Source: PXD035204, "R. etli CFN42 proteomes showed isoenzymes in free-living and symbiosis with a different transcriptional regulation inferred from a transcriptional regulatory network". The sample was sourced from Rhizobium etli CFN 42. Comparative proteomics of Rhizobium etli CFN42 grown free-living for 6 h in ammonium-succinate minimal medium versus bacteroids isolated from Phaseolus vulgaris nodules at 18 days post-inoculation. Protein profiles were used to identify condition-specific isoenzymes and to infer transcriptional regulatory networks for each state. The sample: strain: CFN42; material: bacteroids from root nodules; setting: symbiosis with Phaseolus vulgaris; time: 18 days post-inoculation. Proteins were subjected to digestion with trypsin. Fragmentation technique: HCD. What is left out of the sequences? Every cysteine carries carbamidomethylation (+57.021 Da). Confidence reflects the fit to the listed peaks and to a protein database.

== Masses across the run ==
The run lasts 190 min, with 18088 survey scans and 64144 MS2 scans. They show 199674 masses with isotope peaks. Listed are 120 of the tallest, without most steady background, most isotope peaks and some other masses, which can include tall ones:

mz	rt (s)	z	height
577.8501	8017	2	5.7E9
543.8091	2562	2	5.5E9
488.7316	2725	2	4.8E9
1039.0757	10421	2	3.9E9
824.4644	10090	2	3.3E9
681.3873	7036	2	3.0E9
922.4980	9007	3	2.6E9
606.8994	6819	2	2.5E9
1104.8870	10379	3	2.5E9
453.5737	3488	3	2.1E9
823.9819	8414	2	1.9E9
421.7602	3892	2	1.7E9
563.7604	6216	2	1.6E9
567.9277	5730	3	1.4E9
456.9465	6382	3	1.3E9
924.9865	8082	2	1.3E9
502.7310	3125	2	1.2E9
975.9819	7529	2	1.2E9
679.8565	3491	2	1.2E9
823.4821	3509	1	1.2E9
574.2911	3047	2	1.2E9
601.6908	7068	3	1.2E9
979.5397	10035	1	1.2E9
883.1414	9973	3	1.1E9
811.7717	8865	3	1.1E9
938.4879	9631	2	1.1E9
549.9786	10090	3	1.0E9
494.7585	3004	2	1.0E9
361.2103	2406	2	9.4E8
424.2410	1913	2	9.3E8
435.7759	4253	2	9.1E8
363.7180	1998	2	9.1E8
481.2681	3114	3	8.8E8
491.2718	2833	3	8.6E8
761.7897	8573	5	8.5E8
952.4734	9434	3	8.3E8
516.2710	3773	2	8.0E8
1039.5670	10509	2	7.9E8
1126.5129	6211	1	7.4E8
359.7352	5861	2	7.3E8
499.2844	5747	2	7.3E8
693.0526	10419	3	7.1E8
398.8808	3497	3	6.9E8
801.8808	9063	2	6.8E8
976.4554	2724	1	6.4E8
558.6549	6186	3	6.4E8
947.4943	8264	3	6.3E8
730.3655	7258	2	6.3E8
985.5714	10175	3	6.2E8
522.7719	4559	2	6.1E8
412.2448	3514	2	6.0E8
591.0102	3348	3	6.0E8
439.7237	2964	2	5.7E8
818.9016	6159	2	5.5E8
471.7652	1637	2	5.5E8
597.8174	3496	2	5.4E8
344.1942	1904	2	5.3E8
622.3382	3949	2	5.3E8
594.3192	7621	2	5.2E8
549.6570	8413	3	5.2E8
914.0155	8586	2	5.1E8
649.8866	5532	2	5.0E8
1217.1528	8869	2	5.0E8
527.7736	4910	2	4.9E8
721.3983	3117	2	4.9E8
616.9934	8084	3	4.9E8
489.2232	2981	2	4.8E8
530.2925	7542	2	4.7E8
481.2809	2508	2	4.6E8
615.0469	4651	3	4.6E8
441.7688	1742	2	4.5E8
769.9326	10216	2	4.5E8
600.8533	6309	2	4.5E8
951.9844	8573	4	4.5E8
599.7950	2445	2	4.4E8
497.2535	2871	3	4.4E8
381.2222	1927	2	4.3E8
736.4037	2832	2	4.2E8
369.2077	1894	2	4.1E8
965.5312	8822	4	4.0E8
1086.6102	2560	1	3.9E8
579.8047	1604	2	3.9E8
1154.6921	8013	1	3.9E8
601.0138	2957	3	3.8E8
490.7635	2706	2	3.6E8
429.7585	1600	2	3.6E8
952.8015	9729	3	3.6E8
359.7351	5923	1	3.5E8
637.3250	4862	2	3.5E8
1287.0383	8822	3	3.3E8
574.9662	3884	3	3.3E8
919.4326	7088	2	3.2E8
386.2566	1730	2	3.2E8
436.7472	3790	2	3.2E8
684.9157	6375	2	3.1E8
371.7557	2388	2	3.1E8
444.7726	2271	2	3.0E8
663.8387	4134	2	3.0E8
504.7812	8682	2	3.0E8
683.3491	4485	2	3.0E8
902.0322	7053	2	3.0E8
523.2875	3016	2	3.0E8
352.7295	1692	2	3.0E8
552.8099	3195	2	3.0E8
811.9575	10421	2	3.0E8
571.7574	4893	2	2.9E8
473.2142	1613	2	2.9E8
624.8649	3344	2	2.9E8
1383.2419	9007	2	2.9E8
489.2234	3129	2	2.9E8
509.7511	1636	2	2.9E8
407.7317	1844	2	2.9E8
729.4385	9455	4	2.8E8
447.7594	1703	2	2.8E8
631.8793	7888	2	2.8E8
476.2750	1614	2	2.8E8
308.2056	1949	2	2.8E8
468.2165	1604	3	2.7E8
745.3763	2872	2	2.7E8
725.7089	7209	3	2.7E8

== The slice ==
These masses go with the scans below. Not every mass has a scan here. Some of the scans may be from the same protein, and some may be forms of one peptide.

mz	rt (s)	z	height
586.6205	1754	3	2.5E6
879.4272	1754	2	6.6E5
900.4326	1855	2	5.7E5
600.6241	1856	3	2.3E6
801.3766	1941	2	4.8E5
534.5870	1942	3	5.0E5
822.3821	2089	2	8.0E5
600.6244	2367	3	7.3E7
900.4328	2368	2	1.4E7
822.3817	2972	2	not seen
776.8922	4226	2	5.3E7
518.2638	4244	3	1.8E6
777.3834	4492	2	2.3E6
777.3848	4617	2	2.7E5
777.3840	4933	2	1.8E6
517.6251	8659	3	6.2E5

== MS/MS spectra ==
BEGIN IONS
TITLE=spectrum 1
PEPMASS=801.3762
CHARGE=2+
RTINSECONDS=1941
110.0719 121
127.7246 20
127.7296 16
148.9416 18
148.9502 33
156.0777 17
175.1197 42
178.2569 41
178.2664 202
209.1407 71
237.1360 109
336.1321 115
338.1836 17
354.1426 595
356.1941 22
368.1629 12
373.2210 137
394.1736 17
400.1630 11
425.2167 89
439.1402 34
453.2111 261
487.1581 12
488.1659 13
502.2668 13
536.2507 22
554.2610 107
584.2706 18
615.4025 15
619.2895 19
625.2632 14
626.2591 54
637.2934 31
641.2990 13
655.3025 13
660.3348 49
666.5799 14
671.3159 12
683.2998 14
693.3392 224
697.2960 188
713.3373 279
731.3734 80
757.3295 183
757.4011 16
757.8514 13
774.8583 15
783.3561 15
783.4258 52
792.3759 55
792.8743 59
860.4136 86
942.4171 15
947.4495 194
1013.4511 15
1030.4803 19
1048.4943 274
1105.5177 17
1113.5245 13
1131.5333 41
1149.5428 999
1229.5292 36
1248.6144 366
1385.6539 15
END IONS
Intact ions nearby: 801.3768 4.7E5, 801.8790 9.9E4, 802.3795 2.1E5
Top hit: SEHVTTSEASAEPTR
Probability: 99%
Other contenders: none found
Identified fragments: 110.0719 immonium H | 175.1197 y1 | 209.1407 internal-HV-CO | 237.1360 internal-HV | 336.1321 b3-H2O | 338.1836 internal-HVT | 354.1426 b3 | 356.1941 y3-NH3 | 373.2210 y3 | 425.2167 a4 | 453.2111 b4 | 502.2668 y4 | 536.2507 b5-H2O | 554.2610 b5 | 637.2934 b6-H2O | 655.3025 b6 | 660.3348 y6 | 693.3392 y13++ | 731.3734 y7 | 757.8514 y14++ | 792.3759 prec-H2O++ | 792.8743 prec-NH3++ | 860.4136 y8 | 942.4171 b9 | 947.4495 y9 | 1030.4803 y10-H2O | 1048.4943 y10 | 1131.5333 y11-H2O | 1149.5428 y11 | 1229.5292 b12 | 1248.6144 y12 | 1385.6539 y13

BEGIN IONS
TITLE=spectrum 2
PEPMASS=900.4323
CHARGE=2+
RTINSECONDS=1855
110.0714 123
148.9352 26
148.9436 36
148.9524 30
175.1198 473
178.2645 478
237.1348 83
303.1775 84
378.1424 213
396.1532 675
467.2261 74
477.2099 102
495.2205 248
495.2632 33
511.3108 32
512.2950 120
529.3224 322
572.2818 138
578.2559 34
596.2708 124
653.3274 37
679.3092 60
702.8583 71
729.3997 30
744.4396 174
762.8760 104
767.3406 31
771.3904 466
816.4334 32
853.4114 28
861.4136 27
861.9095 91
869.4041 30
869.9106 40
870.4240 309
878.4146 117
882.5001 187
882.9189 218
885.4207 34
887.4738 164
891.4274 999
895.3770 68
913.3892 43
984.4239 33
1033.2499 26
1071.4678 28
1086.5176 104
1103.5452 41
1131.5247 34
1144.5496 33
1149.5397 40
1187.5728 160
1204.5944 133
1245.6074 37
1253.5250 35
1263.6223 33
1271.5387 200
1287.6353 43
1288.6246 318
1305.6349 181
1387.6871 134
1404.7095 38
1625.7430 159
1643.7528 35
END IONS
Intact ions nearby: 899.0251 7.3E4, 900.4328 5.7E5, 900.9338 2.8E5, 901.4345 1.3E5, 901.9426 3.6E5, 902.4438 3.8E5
Top hit: [Acetyl]-SEHVTTSEASAEPTRR
Probability: 99%
Other contenders: none found
Identified fragments: 110.0714 immonium H | 175.1198 y1 | 237.1348 internal-HV | 378.1424 b3-H2O | 396.1532 b3 | 467.2261 a4 | 477.2099 b4-H2O | 495.2205 b4 | 511.3108 y4-H2O | 512.2950 y4-NH3 | 529.3224 y4 | 578.2559 b5-H2O | 596.2708 b5 | 653.3274 y12++ | 679.3092 b6-H2O | 702.8583 y13++ | 729.3997 y6 | 762.8760 y14-NH3++ | 771.3904 y14++ | 816.4334 y7 | 887.4738 y8 | 891.4274 prec-H2O++ | 895.3770 b8-H2O | 913.3892 b8 | 984.4239 b9 | 1071.4678 b10 | 1086.5176 y10-NH3 | 1103.5452 y10 | 1187.5728 y11-NH3 | 1204.5944 y11 | 1253.5250 b12-H2O | 1271.5387 b12 | 1287.6353 y12-H2O | 1288.6246 y12-NH3 | 1305.6349 y12 | 1387.6871 y13-NH3 | 1404.7095 y13 | 1625.7430 b15

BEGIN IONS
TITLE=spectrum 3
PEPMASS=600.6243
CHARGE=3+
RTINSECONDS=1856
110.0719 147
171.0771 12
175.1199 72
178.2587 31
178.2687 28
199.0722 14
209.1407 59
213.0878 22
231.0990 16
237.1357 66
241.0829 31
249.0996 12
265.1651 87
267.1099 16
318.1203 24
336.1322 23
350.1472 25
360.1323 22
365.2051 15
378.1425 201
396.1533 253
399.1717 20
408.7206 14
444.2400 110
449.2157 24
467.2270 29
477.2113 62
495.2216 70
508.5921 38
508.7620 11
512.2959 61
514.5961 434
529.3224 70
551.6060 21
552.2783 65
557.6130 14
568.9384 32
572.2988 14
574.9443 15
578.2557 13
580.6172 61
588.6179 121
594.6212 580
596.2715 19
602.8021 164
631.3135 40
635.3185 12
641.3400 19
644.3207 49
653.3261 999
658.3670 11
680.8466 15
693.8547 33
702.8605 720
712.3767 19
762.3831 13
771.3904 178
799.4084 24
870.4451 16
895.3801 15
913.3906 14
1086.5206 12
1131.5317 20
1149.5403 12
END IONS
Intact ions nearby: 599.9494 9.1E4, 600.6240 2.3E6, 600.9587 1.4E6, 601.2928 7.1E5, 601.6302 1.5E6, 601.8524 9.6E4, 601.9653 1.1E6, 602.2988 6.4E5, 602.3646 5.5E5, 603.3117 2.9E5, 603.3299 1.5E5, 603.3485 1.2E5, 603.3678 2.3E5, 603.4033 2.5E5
Same neutral mass as scan 2, at another charge and at about the same time. Shared peaks include that scan's b4, b5, b8, y1, y4, y12++, y13++ and y14++.
Top hit: [Acetyl]-SEHVTTSEASAEPTRR
Probability: 99%
Other contenders: none found
Identified fragments: 110.0719 immonium H | 175.1199 y1 | 209.1407 internal-HV-CO | 231.0990 a2 | 237.1357 internal-HV | 241.0829 b2-H2O | 249.0996 internal-EH-H2O | 265.1651 y4++ | 267.1099 internal-EH | 365.2051 y6++ | 378.1425 b3-H2O | 396.1533 b3 | 408.7206 y7++ | 444.2400 y8++ | 467.2270 a4 | 477.2113 b4-H2O | 495.2216 b4 | 508.7620 y9++ | 512.2959 y4-NH3 | 514.5961 y14+++ | 529.3224 y4 | 552.2783 y10++ | 557.6130 y15+++ | 578.2557 b5-H2O | 594.6212 prec-H2O+++ | 596.2715 b5 | 602.8021 y11++ | 641.3400 y5-NH3 | 644.3207 y12-H2O++ | 653.3261 y12++ | 658.3670 y5 | 693.8547 y13-H2O++ | 702.8605 y13++ | 712.3767 y6-NH3 | 762.3831 y14-H2O++ | 771.3904 y14++ | 799.4084 y7-NH3 | 870.4451 y8-NH3 | 895.3801 b8-H2O | 913.3906 b8 | 1086.5206 y10-NH3

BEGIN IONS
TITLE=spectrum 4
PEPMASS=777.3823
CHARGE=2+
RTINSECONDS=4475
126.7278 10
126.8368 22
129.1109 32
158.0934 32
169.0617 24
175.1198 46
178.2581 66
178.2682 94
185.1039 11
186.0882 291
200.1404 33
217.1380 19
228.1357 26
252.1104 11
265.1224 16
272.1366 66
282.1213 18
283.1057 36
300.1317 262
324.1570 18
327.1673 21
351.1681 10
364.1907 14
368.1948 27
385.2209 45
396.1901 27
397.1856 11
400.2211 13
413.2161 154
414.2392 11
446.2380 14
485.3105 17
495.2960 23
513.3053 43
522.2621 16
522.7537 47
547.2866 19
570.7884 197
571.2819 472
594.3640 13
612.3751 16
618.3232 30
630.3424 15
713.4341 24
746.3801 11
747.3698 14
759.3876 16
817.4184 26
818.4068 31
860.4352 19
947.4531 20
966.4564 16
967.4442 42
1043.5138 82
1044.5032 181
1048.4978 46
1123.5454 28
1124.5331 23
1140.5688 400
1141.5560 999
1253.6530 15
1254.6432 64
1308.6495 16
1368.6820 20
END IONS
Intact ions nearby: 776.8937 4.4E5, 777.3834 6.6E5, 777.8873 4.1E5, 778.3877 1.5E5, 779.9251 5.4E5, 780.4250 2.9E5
Top hit: NANLPPEAQ[Deamidated]ATGVDR
Probability: 95%
Other contenders: none found
Identified fragments: 158.0934 a2 | 169.0617 b2-NH3 | 175.1198 y1 | 186.0882 b2 | 200.1404 internal-NL-CO | 228.1357 internal-NL | 272.1366 a3 | 282.1213 b3-H2O | 283.1057 b3-NH3 | 300.1317 b3 | 324.1570 internal-PPE | 385.2209 a4 | 396.1901 b4-NH3 | 413.2161 b4 | 446.2380 y4 | 522.7537 y10++ | 547.2866 y5 | 571.2819 y11++ | 618.3232 y6 | 747.3698 y7 | 818.4068 y8 | 947.4531 y9 | 1044.5032 y10 | 1123.5454 y11-H2O | 1124.5331 y11-NH3 | 1141.5560 y11 | 1254.6432 y12 | 1368.6820 y13

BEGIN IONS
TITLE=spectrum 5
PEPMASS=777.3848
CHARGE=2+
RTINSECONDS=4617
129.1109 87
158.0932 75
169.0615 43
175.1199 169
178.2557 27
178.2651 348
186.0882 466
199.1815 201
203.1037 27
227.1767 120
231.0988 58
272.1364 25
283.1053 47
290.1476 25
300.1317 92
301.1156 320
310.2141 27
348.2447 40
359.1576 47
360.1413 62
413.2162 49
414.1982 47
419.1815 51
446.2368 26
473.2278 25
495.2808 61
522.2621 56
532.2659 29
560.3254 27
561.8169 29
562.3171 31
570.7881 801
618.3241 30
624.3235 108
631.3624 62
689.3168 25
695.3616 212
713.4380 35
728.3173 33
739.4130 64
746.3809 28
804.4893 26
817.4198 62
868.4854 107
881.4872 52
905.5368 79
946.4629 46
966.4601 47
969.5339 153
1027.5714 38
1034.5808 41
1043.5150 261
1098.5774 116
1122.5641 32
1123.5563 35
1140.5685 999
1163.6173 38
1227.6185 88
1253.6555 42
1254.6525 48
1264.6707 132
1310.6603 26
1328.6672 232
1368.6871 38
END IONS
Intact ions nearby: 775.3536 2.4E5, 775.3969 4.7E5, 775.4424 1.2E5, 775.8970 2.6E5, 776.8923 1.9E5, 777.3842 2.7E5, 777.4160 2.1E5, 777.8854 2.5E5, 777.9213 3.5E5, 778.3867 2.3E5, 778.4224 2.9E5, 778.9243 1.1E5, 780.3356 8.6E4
Same precursor as scan 4, but 2 min later. A modification may sit on another residue here, which would move the fragments between the two sites. Recurring here: that scan's b2, y1, y4, y6 and y13.
Top hit: NAN[Deamidated]LPPEAQATGVDR
Probability: 99%
Other contenders: none found
Identified fragments: 158.0932 a2 | 169.0615 b2-NH3 | 175.1199 y1 | 186.0882 b2 | 272.1364 y2-H2O | 283.1053 b3-H2O | 290.1476 y2 | 301.1156 b3 | 414.1982 b4 | 446.2368 y4 | 522.2621 y10++ | 570.7881 y11++ | 618.3241 y6 | 746.3809 y7 | 817.4198 y8 | 946.4629 y9 | 1043.5150 y10 | 1122.5641 y11-H2O | 1140.5685 y11 | 1253.6555 y12 | 1254.6525 y12 iso1 | 1368.6871 y13

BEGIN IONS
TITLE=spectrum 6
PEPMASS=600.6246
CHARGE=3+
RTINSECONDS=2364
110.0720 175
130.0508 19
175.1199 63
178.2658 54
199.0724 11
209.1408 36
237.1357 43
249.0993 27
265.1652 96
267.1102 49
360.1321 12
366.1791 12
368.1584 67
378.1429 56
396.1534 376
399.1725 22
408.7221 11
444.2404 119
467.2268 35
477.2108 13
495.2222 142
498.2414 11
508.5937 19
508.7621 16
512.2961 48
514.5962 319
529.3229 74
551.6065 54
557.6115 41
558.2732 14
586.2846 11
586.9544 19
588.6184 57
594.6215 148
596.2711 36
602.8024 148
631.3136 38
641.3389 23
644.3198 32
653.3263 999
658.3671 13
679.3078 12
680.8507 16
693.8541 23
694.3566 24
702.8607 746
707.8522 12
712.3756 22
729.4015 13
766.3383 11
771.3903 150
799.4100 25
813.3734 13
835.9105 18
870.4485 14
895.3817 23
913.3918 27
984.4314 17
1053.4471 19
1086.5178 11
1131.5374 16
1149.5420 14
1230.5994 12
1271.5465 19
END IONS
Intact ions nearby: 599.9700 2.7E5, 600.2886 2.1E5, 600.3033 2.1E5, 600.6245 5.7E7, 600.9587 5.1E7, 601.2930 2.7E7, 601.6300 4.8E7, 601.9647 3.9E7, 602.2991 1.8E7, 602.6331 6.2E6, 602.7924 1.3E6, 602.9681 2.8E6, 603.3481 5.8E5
The same precursor as scan 3, but 8 min later. Shared peaks include that scan's y8++, y9++, y11++, y12++, y13++, y14++, y14+++ and y15+++.
Top hit: [Acetyl]-SEHVTTSEASAEPTRR
Probability: 99%
Other contenders: none found
Identified fragments: 110.0720 immonium H | 130.0508 b1 | 175.1199 y1 | 209.1408 internal-HV-CO | 237.1357 internal-HV | 249.0993 internal-EH-H2O | 265.1652 y4++ | 267.1102 internal-EH | 366.1791 internal-EHV | 368.1584 a3 | 378.1429 b3-H2O | 396.1534 b3 | 408.7221 y7++ | 444.2404 y8++ | 467.2268 a4 | 477.2108 b4-H2O | 495.2222 b4 | 508.7621 y9++ | 512.2961 y4-NH3 | 514.5962 y14+++ | 529.3229 y4 | 557.6115 y15+++ | 594.6215 prec-H2O+++ | 596.2711 b5 | 602.8024 y11++ | 641.3389 y5-NH3 | 644.3198 y12-H2O++ | 653.3263 y12++ | 658.3671 y5 | 679.3078 b6-H2O | 693.8541 y13-H2O++ | 694.3566 y13-H2O++ iso1 | 702.8607 y13++ | 712.3756 y6-NH3 | 729.4015 y6 | 766.3383 b7-H2O | 771.3903 y14++ | 799.4100 y7-NH3 | 813.3734 b15++ | 835.9105 y15++ | 870.4485 y8-NH3 | 895.3817 b8-H2O | 913.3918 b8 | 984.4314 b9 | 1053.4471 b10-H2O | 1086.5178 y10-NH3 | 1271.5465 b12

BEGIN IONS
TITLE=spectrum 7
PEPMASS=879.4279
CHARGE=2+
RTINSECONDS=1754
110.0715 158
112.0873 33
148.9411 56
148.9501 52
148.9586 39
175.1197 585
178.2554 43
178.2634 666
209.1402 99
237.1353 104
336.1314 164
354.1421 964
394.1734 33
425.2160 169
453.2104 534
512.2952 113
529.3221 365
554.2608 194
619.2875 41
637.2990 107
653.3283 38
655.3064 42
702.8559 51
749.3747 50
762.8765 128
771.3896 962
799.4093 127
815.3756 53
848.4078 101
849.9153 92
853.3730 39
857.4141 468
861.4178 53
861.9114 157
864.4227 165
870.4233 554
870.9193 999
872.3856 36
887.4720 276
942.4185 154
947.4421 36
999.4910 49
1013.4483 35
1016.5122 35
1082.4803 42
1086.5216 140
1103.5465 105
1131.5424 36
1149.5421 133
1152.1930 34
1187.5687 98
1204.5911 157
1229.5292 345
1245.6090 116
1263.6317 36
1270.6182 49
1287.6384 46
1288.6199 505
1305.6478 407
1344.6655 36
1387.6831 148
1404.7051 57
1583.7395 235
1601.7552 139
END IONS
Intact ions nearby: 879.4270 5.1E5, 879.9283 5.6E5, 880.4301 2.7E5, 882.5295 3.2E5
Relative to scan 2, the neutral mass is about 42.01 Da lighter. Recurring here: that scan's y8, y10, y11, y12, y12++, y13, y13++ and y14++. Shifted by that mass: scan 2's b3 to 354.1421, b4 to 453.2104, b5 to 554.2608, b9 to 942.4185, b12 to 1229.5292.
Top hit: SEHVTTSEASAEPTRR
Probability: 99%
Other contenders: none found
Identified fragments: 110.0715 immonium H | 112.0873 immonium R-NH3 | 175.1197 y1 | 209.1402 internal-HV-CO | 237.1353 internal-HV | 336.1314 b3-H2O | 354.1421 b3 | 425.2160 a4 | 453.2104 b4 | 512.2952 y4-NH3 | 529.3221 y4 | 554.2608 b5 | 637.2990 b6-H2O | 653.3283 y12++ | 655.3064 b6 | 702.8559 y13++ | 762.8765 y14-NH3++ | 771.3896 y14++ | 799.4093 y7-NH3 | 853.3730 b8-H2O | 870.4233 prec-H2O++ | 870.9193 prec-NH3++ | 887.4720 y8 | 942.4185 b9 | 999.4910 y9-NH3 | 1016.5122 y9 | 1082.4803 b11-H2O | 1086.5216 y10-NH3 | 1103.5465 y10 | 1187.5687 y11-NH3 | 1204.5911 y11 | 1229.5292 b12 | 1287.6384 y12-H2O | 1288.6199 y12-NH3 | 1305.6478 y12 | 1387.6831 y13-NH3 | 1404.7051 y13 | 1583.7395 b15

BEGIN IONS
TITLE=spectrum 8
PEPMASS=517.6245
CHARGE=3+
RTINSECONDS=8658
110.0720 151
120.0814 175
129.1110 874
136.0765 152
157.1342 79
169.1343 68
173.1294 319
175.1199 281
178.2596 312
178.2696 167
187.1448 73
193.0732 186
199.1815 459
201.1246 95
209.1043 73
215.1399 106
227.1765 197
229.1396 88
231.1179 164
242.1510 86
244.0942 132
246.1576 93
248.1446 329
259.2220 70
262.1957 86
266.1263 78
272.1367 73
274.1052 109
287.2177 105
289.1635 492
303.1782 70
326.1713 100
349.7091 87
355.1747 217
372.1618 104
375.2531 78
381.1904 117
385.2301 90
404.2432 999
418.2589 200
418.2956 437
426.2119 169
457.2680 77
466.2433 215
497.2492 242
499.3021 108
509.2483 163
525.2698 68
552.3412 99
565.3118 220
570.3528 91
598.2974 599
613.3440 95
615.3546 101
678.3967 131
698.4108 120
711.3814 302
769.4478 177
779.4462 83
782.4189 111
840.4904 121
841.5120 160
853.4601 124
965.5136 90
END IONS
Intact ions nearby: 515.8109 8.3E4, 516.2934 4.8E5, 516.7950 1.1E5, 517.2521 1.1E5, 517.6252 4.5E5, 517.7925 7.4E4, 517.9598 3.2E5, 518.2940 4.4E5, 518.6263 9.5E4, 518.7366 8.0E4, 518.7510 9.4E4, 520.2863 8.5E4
Top hit: LIETLQAAITAAHQA
Probability: 99%
Other contenders: none found
Identified fragments: 110.0720 immonium H | 199.1815 a2 | 227.1765 b2 | 355.1747 y3 | 381.1904 internal-TAAH | 426.2119 y4 | 457.2680 b4 | 497.2492 y5 | 552.3412 b5-H2O | 570.3528 b5 | 598.2974 y6 | 698.4108 b6 | 711.3814 y7 | 769.4478 b7 | 782.4189 y8 | 840.4904 b8 | 853.4601 y9

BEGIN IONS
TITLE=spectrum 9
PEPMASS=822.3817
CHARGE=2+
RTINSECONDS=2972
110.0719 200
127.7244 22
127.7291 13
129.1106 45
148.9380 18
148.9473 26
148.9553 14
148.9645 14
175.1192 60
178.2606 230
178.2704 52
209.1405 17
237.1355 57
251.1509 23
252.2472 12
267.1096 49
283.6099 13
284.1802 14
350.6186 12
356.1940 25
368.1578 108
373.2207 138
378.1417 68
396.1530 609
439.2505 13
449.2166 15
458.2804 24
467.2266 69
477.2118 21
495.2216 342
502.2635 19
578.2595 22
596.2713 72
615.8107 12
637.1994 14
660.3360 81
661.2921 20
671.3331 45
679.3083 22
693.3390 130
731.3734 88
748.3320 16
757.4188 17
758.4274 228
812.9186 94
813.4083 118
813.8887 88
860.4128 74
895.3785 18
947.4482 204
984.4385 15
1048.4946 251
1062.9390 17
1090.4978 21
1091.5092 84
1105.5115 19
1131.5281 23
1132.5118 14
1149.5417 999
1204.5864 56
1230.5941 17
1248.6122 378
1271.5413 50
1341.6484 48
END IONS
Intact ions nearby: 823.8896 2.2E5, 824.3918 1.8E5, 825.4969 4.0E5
Compared with scan 1, the neutral mass is about 42.01 Da heavier. Shared peaks include that scan's y6, y7, y8, y9, y10, y11, y12 and y13++. Moved by the same mass: scan 1's b3 to 396.1530, b4 to 495.2216, b5 to 596.2713, b9 to 984.4385, b12 to 1271.5413.
Top hit: [Acetyl]-SEHVTTSEASAEPTR
Probability: 99%
Other contenders: none found
Identified fragments: 110.0719 immonium H | 175.1192 y1 | 209.1405 internal-HV-CO | 237.1355 internal-HV | 267.1096 internal-EH | 356.1940 y3-NH3 | 368.1578 a3 | 373.2207 y3 | 378.1417 b3-H2O | 396.1530 b3 | 467.2266 a4 | 477.2118 b4-H2O | 495.2216 b4 | 502.2635 y4 | 578.2595 b5-H2O | 596.2713 b5 | 660.3360 y6 | 679.3083 b6-H2O | 693.3390 y13++ | 731.3734 y7 | 860.4128 y8 | 895.3785 b8-H2O | 947.4482 y9 | 984.4385 b9 | 1048.4946 y10 | 1131.5281 y11-H2O | 1132.5118 y11-NH3 | 1149.5417 y11 | 1230.5941 y12-H2O | 1248.6122 y12 | 1271.5413 b12

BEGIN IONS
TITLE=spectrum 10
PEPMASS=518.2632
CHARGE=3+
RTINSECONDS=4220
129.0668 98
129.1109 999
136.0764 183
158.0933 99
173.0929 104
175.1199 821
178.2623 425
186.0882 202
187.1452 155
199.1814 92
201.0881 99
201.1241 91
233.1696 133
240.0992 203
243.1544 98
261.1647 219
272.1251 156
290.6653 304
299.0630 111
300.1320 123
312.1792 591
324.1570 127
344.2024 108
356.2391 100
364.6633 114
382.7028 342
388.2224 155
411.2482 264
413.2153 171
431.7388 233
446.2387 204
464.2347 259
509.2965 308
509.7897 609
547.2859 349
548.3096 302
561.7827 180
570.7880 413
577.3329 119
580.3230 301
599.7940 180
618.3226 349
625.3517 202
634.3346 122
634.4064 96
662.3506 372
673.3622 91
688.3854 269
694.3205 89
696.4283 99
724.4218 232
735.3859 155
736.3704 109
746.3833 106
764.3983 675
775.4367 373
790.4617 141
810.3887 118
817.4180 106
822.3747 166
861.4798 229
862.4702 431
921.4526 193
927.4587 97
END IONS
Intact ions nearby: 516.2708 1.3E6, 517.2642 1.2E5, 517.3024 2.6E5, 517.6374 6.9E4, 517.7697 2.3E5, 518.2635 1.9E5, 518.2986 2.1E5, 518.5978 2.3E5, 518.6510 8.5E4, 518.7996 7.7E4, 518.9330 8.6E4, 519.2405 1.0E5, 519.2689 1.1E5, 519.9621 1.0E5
Against scan 4, the neutral mass is about 0.98 Da lighter. The peaks in common include that scan's b2, b3, b4, y1, y4, y5 and y6. Moved by the same mass, divided by the ion's charge: scan 4's y7 to 746.3833, y8 to 817.4180, y11++ to 570.7880.
Top hit: NANLPPEAQATGVDR
Probability: 99%
Other contenders: none found
Identified fragments: 158.0933 a2 | 175.1199 y1 | 186.0882 b2 | 272.1251 internal-GVD | 300.1320 b3 | 324.1570 internal-PPE | 413.2153 b4 | 446.2387 y4 | 547.2859 y5 | 561.7827 y11-H2O++ | 570.7880 y11++ | 618.3226 y6 | 736.3704 b7 | 746.3833 y7 | 817.4180 y8

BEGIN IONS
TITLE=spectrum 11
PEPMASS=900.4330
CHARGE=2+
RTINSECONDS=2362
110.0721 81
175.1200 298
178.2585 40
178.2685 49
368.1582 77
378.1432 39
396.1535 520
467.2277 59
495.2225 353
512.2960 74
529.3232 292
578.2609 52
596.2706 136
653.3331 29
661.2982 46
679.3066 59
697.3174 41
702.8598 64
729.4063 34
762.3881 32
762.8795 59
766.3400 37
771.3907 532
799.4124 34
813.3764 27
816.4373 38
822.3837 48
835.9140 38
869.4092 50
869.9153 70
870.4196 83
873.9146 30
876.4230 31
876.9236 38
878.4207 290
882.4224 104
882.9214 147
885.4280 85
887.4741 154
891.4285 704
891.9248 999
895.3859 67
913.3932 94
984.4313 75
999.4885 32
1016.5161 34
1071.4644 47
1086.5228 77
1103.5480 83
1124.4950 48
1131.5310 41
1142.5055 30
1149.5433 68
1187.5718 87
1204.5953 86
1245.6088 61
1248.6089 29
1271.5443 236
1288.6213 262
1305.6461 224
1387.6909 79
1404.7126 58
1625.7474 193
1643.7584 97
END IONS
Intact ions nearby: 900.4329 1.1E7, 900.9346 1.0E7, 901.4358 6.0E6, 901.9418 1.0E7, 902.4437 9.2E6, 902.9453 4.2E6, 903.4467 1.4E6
Same neutral mass as scan 3, in a different charge state, but 8 min later. Recurring here: scan 3's b4, b5, b8, y1, y4, y12++, y13++ and y14++.
Top hit: [Acetyl]-SEHVTTSEASAEPTRR
Probability: 99%
Other contenders: none found
Identified fragments: 110.0721 immonium H | 175.1200 y1 | 368.1582 a3 | 378.1432 b3-H2O | 396.1535 b3 | 467.2277 a4 | 495.2225 b4 | 512.2960 y4-NH3 | 529.3232 y4 | 578.2609 b5-H2O | 596.2706 b5 | 653.3331 y12++ | 679.3066 b6-H2O | 697.3174 b6 | 702.8598 y13++ | 729.4063 y6 | 762.3881 y14-H2O++ | 762.8795 y14-NH3++ | 766.3400 b7-H2O | 771.3907 y14++ | 799.4124 y7-NH3 | 813.3764 b15++ | 816.4373 y7 | 835.9140 y15++ | 887.4741 y8 | 891.4285 prec-H2O++ | 891.9248 prec-NH3++ | 895.3859 b8-H2O | 913.3932 b8 | 984.4313 b9 | 999.4885 y9-NH3 | 1016.5161 y9 | 1071.4644 b10 | 1086.5228 y10-NH3 | 1103.5480 y10 | 1124.4950 b11-H2O | 1142.5055 b11 | 1187.5718 y11-NH3 | 1204.5953 y11 | 1271.5443 b12 | 1288.6213 y12-NH3 | 1305.6461 y12 | 1387.6909 y13-NH3 | 1404.7126 y13 | 1625.7474 b15

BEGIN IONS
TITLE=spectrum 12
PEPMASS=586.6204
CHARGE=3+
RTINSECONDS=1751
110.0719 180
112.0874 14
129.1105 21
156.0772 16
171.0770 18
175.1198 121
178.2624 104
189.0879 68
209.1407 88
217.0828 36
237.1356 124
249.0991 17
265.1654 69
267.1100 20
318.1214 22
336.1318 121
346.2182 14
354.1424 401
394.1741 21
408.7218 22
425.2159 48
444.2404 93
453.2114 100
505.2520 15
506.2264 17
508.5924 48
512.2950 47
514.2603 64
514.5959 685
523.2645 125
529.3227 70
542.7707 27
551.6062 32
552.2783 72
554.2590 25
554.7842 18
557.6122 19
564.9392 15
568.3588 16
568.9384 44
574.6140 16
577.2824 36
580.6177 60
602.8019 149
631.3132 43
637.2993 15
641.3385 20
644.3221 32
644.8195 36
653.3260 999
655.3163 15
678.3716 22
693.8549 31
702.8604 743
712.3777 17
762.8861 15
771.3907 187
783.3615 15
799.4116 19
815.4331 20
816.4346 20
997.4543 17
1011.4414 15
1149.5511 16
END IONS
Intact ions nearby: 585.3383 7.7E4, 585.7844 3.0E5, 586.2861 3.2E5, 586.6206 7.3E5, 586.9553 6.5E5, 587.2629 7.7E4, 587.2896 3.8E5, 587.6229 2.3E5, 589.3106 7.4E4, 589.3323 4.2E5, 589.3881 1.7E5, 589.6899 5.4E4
The same neutral mass as scan 7, at another charge and at about the same time. Recurring here: that scan's b3, b4, b5, y1, y4, y12++, y13++ and y14++.
Top hit: SEHVTTSEASAEPTRR
Probability: 99%
Other contenders: none found
Identified fragments: 110.0719 immonium H | 112.0874 immonium R-NH3 | 175.1198 y1 | 189.0879 a2 | 209.1407 internal-HV-CO | 217.0828 b2 | 237.1356 internal-HV | 249.0991 internal-EH-H2O | 265.1654 y4++ | 267.1100 internal-EH | 336.1318 b3-H2O | 354.1424 b3 | 408.7218 y7++ | 425.2159 a4 | 444.2404 y8++ | 453.2114 b4 | 506.2264 b10-H2O++ | 512.2950 y4-NH3 | 514.5959 y14+++ | 529.3227 y4 | 552.2783 y10++ | 554.2590 b5 | 557.6122 y15+++ | 580.6177 prec-H2O+++ | 602.8019 y11++ | 637.2993 b6-H2O | 641.3385 y5-NH3 | 644.3221 y12-H2O++ | 644.8195 y12-NH3++ | 653.3260 y12++ | 693.8549 y13-H2O++ | 702.8604 y13++ | 712.3777 y6-NH3 | 771.3907 y14++ | 783.3615 b15-H2O++ | 799.4116 y7-NH3 | 816.4346 y7 | 1011.4414 b10-H2O

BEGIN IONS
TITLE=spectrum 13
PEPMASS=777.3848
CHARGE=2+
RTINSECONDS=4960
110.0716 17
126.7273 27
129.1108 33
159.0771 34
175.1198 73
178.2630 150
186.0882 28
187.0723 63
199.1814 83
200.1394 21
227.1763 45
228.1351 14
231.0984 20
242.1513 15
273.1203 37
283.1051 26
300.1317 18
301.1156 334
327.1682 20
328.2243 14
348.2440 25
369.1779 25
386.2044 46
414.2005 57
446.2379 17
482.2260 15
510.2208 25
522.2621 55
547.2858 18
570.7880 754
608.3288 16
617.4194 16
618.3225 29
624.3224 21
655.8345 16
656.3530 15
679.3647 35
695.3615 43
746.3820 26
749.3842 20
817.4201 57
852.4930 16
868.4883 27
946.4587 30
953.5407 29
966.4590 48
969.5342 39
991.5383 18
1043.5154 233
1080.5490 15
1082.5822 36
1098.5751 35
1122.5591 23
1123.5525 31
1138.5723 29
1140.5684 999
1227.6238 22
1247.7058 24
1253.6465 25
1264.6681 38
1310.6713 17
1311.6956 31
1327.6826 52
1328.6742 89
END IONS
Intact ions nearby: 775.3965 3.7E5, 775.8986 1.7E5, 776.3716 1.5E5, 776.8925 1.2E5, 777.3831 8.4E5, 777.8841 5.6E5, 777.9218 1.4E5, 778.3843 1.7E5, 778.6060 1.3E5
The same precursor as scan 5, but 6 min later. A modification may sit on another residue here, which would move the fragments between the two sites. Shared peaks include scan 5's y7, y8, y9, y10, y10++, y11, y11++ and y12.
Top hit: N[Deamidated]ANLPPEAQATGVDR
Probability: 80%
Other contenders: NAN[Deamidated]LPPEAQATGVDR (15%)
Localization is not certain.
Identified fragments (first sequence): 159.0771 a2 | 175.1198 y1 | 186.0882 internal-AN | 187.0723 b2 | 200.1394 internal-NL-CO | 228.1351 internal-NL | 273.1203 a3 | 283.1051 b3-H2O | 301.1156 b3 | 386.2044 a4 | 414.2005 b4 | 446.2379 y4 | 522.2621 y10++ | 547.2858 y5 | 570.7880 y11++ | 618.3225 y6 | 746.3820 y7 | 817.4201 y8 | 946.4587 y9 | 1043.5154 y10 | 1122.5591 y11-H2O | 1123.5525 y11-NH3 | 1140.5684 y11 | 1253.6465 y12

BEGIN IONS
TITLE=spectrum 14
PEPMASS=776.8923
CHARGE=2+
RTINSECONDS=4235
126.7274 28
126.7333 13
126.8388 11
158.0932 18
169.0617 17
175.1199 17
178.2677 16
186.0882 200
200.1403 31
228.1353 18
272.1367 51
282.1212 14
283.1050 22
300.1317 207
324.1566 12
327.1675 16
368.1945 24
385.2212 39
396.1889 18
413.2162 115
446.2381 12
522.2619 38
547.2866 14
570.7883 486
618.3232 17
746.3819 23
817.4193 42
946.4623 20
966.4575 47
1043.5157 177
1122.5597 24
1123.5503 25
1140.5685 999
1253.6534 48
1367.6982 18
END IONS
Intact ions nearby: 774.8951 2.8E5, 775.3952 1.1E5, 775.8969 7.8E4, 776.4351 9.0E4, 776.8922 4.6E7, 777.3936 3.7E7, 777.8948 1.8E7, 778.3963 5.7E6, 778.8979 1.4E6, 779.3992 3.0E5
Same neutral mass as scan 10, at another charge and at about the same time. Shared peaks include that scan's b4, y1, y4, y5, y6, y7, y8 and y11++.
Top hit: NANLPPEAQATGVDR
Probability: 99%
Other contenders: none found
Identified fragments: 158.0932 a2 | 169.0617 b2-NH3 | 175.1199 y1 | 186.0882 b2 | 200.1403 internal-NL-CO | 228.1353 internal-NL | 272.1367 a3 | 282.1212 b3-H2O | 283.1050 b3-NH3 | 300.1317 b3 | 324.1566 internal-PPE | 385.2212 a4 | 396.1889 b4-NH3 | 413.2162 b4 | 446.2381 y4 | 522.2619 y10++ | 547.2866 y5 | 570.7883 y11++ | 618.3232 y6 | 746.3819 y7 | 817.4193 y8 | 946.4623 y9 | 1043.5157 y10 | 1122.5597 y11-H2O | 1123.5503 y11-NH3 | 1140.5685 y11 | 1253.6534 y12 | 1367.6982 y13

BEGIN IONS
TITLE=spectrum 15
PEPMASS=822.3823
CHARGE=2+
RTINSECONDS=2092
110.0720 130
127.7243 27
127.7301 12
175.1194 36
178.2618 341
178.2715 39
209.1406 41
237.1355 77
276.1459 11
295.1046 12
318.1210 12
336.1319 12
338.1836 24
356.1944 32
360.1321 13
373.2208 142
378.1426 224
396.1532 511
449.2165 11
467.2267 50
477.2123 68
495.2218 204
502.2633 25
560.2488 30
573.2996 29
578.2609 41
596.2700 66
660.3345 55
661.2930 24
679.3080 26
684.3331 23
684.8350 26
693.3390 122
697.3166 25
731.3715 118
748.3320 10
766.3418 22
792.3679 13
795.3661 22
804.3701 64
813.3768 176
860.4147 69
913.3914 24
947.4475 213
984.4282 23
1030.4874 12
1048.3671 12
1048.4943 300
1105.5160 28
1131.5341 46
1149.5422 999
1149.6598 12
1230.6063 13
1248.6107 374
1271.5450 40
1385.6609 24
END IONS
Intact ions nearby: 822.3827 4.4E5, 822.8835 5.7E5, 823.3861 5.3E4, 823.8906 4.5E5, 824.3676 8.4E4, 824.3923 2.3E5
The same precursor as scan 9, but 15 min earlier. Recurring here: that scan's y6, y7, y8, y9, y10, y11, y12 and y13++.
Top hit: [Acetyl]-SEHVTTSEASAEPTR
Probability: 99%
Other contenders: none found
Identified fragments: 110.0720 immonium H | 175.1194 y1 | 209.1406 internal-HV-CO | 237.1355 internal-HV | 338.1836 internal-HVT | 356.1944 y3-NH3 | 373.2208 y3 | 378.1426 b3-H2O | 396.1532 b3 | 467.2267 a4 | 477.2123 b4-H2O | 495.2218 b4 | 502.2633 y4 | 573.2996 y5 | 578.2609 b5-H2O | 596.2700 b5 | 660.3345 y6 | 679.3080 b6-H2O | 684.3331 y13-H2O++ | 684.8350 y13-H2O++ iso1 | 693.3390 y13++ | 697.3166 b6 | 731.3715 y7 | 766.3418 b7-H2O | 813.3768 prec-H2O++ | 860.4147 y8 | 913.3914 b8 | 947.4475 y9 | 984.4282 b9 | 1030.4874 y10-H2O | 1048.4943 y10 | 1131.5341 y11-H2O | 1149.5422 y11 | 1230.6063 y12-H2O | 1248.6107 y12 | 1271.5450 b12 | 1385.6609 y13

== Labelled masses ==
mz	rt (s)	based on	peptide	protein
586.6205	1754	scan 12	SEHVTTSEASAEPTRR	fbcF
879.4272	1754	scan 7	SEHVTTSEASAEPTRR	fbcF
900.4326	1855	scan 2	[Acetyl]-SEHVTTSEASAEPTRR	fbcF
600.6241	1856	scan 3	[Acetyl]-SEHVTTSEASAEPTRR	fbcF
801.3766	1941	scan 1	SEHVTTSEASAEPTR	fbcF
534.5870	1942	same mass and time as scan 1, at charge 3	SEHVTTSEASAEPTR	fbcF
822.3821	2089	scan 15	[Acetyl]-SEHVTTSEASAEPTR	fbcF
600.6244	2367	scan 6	[Acetyl]-SEHVTTSEASAEPTRR	fbcF
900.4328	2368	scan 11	[Acetyl]-SEHVTTSEASAEPTRR	fbcF
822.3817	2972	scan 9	[Acetyl]-SEHVTTSEASAEPTR	fbcF
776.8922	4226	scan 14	NANLPPEAQATGVDR	fbcF
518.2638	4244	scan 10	NANLPPEAQATGVDR	fbcF
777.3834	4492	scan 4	NANLPPEAQ[Deamidated]ATGVDR	fbcF
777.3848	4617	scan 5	NAN[Deamidated]LPPEAQATGVDR	fbcF
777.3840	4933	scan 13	N[Deamidated]ANLPPEAQATGVDR (site uncertain)	fbcF
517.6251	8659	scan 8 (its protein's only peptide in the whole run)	LIETLQAAITAAHQA	Two-component response regulator protein (Q2JZL6) (rests on one peptide)

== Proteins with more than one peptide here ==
- Scans 1, 2, 3, 4, 5, 6, 7, 9, 10, 11, 12, 13, 14 and 15: 3 peptides of Ubiquinol-cytochrome c reductase iron-sulfur subunit (fbcF, Q2K5T1). These scans cover residues 2-17 and 105-119 of its 192 residues.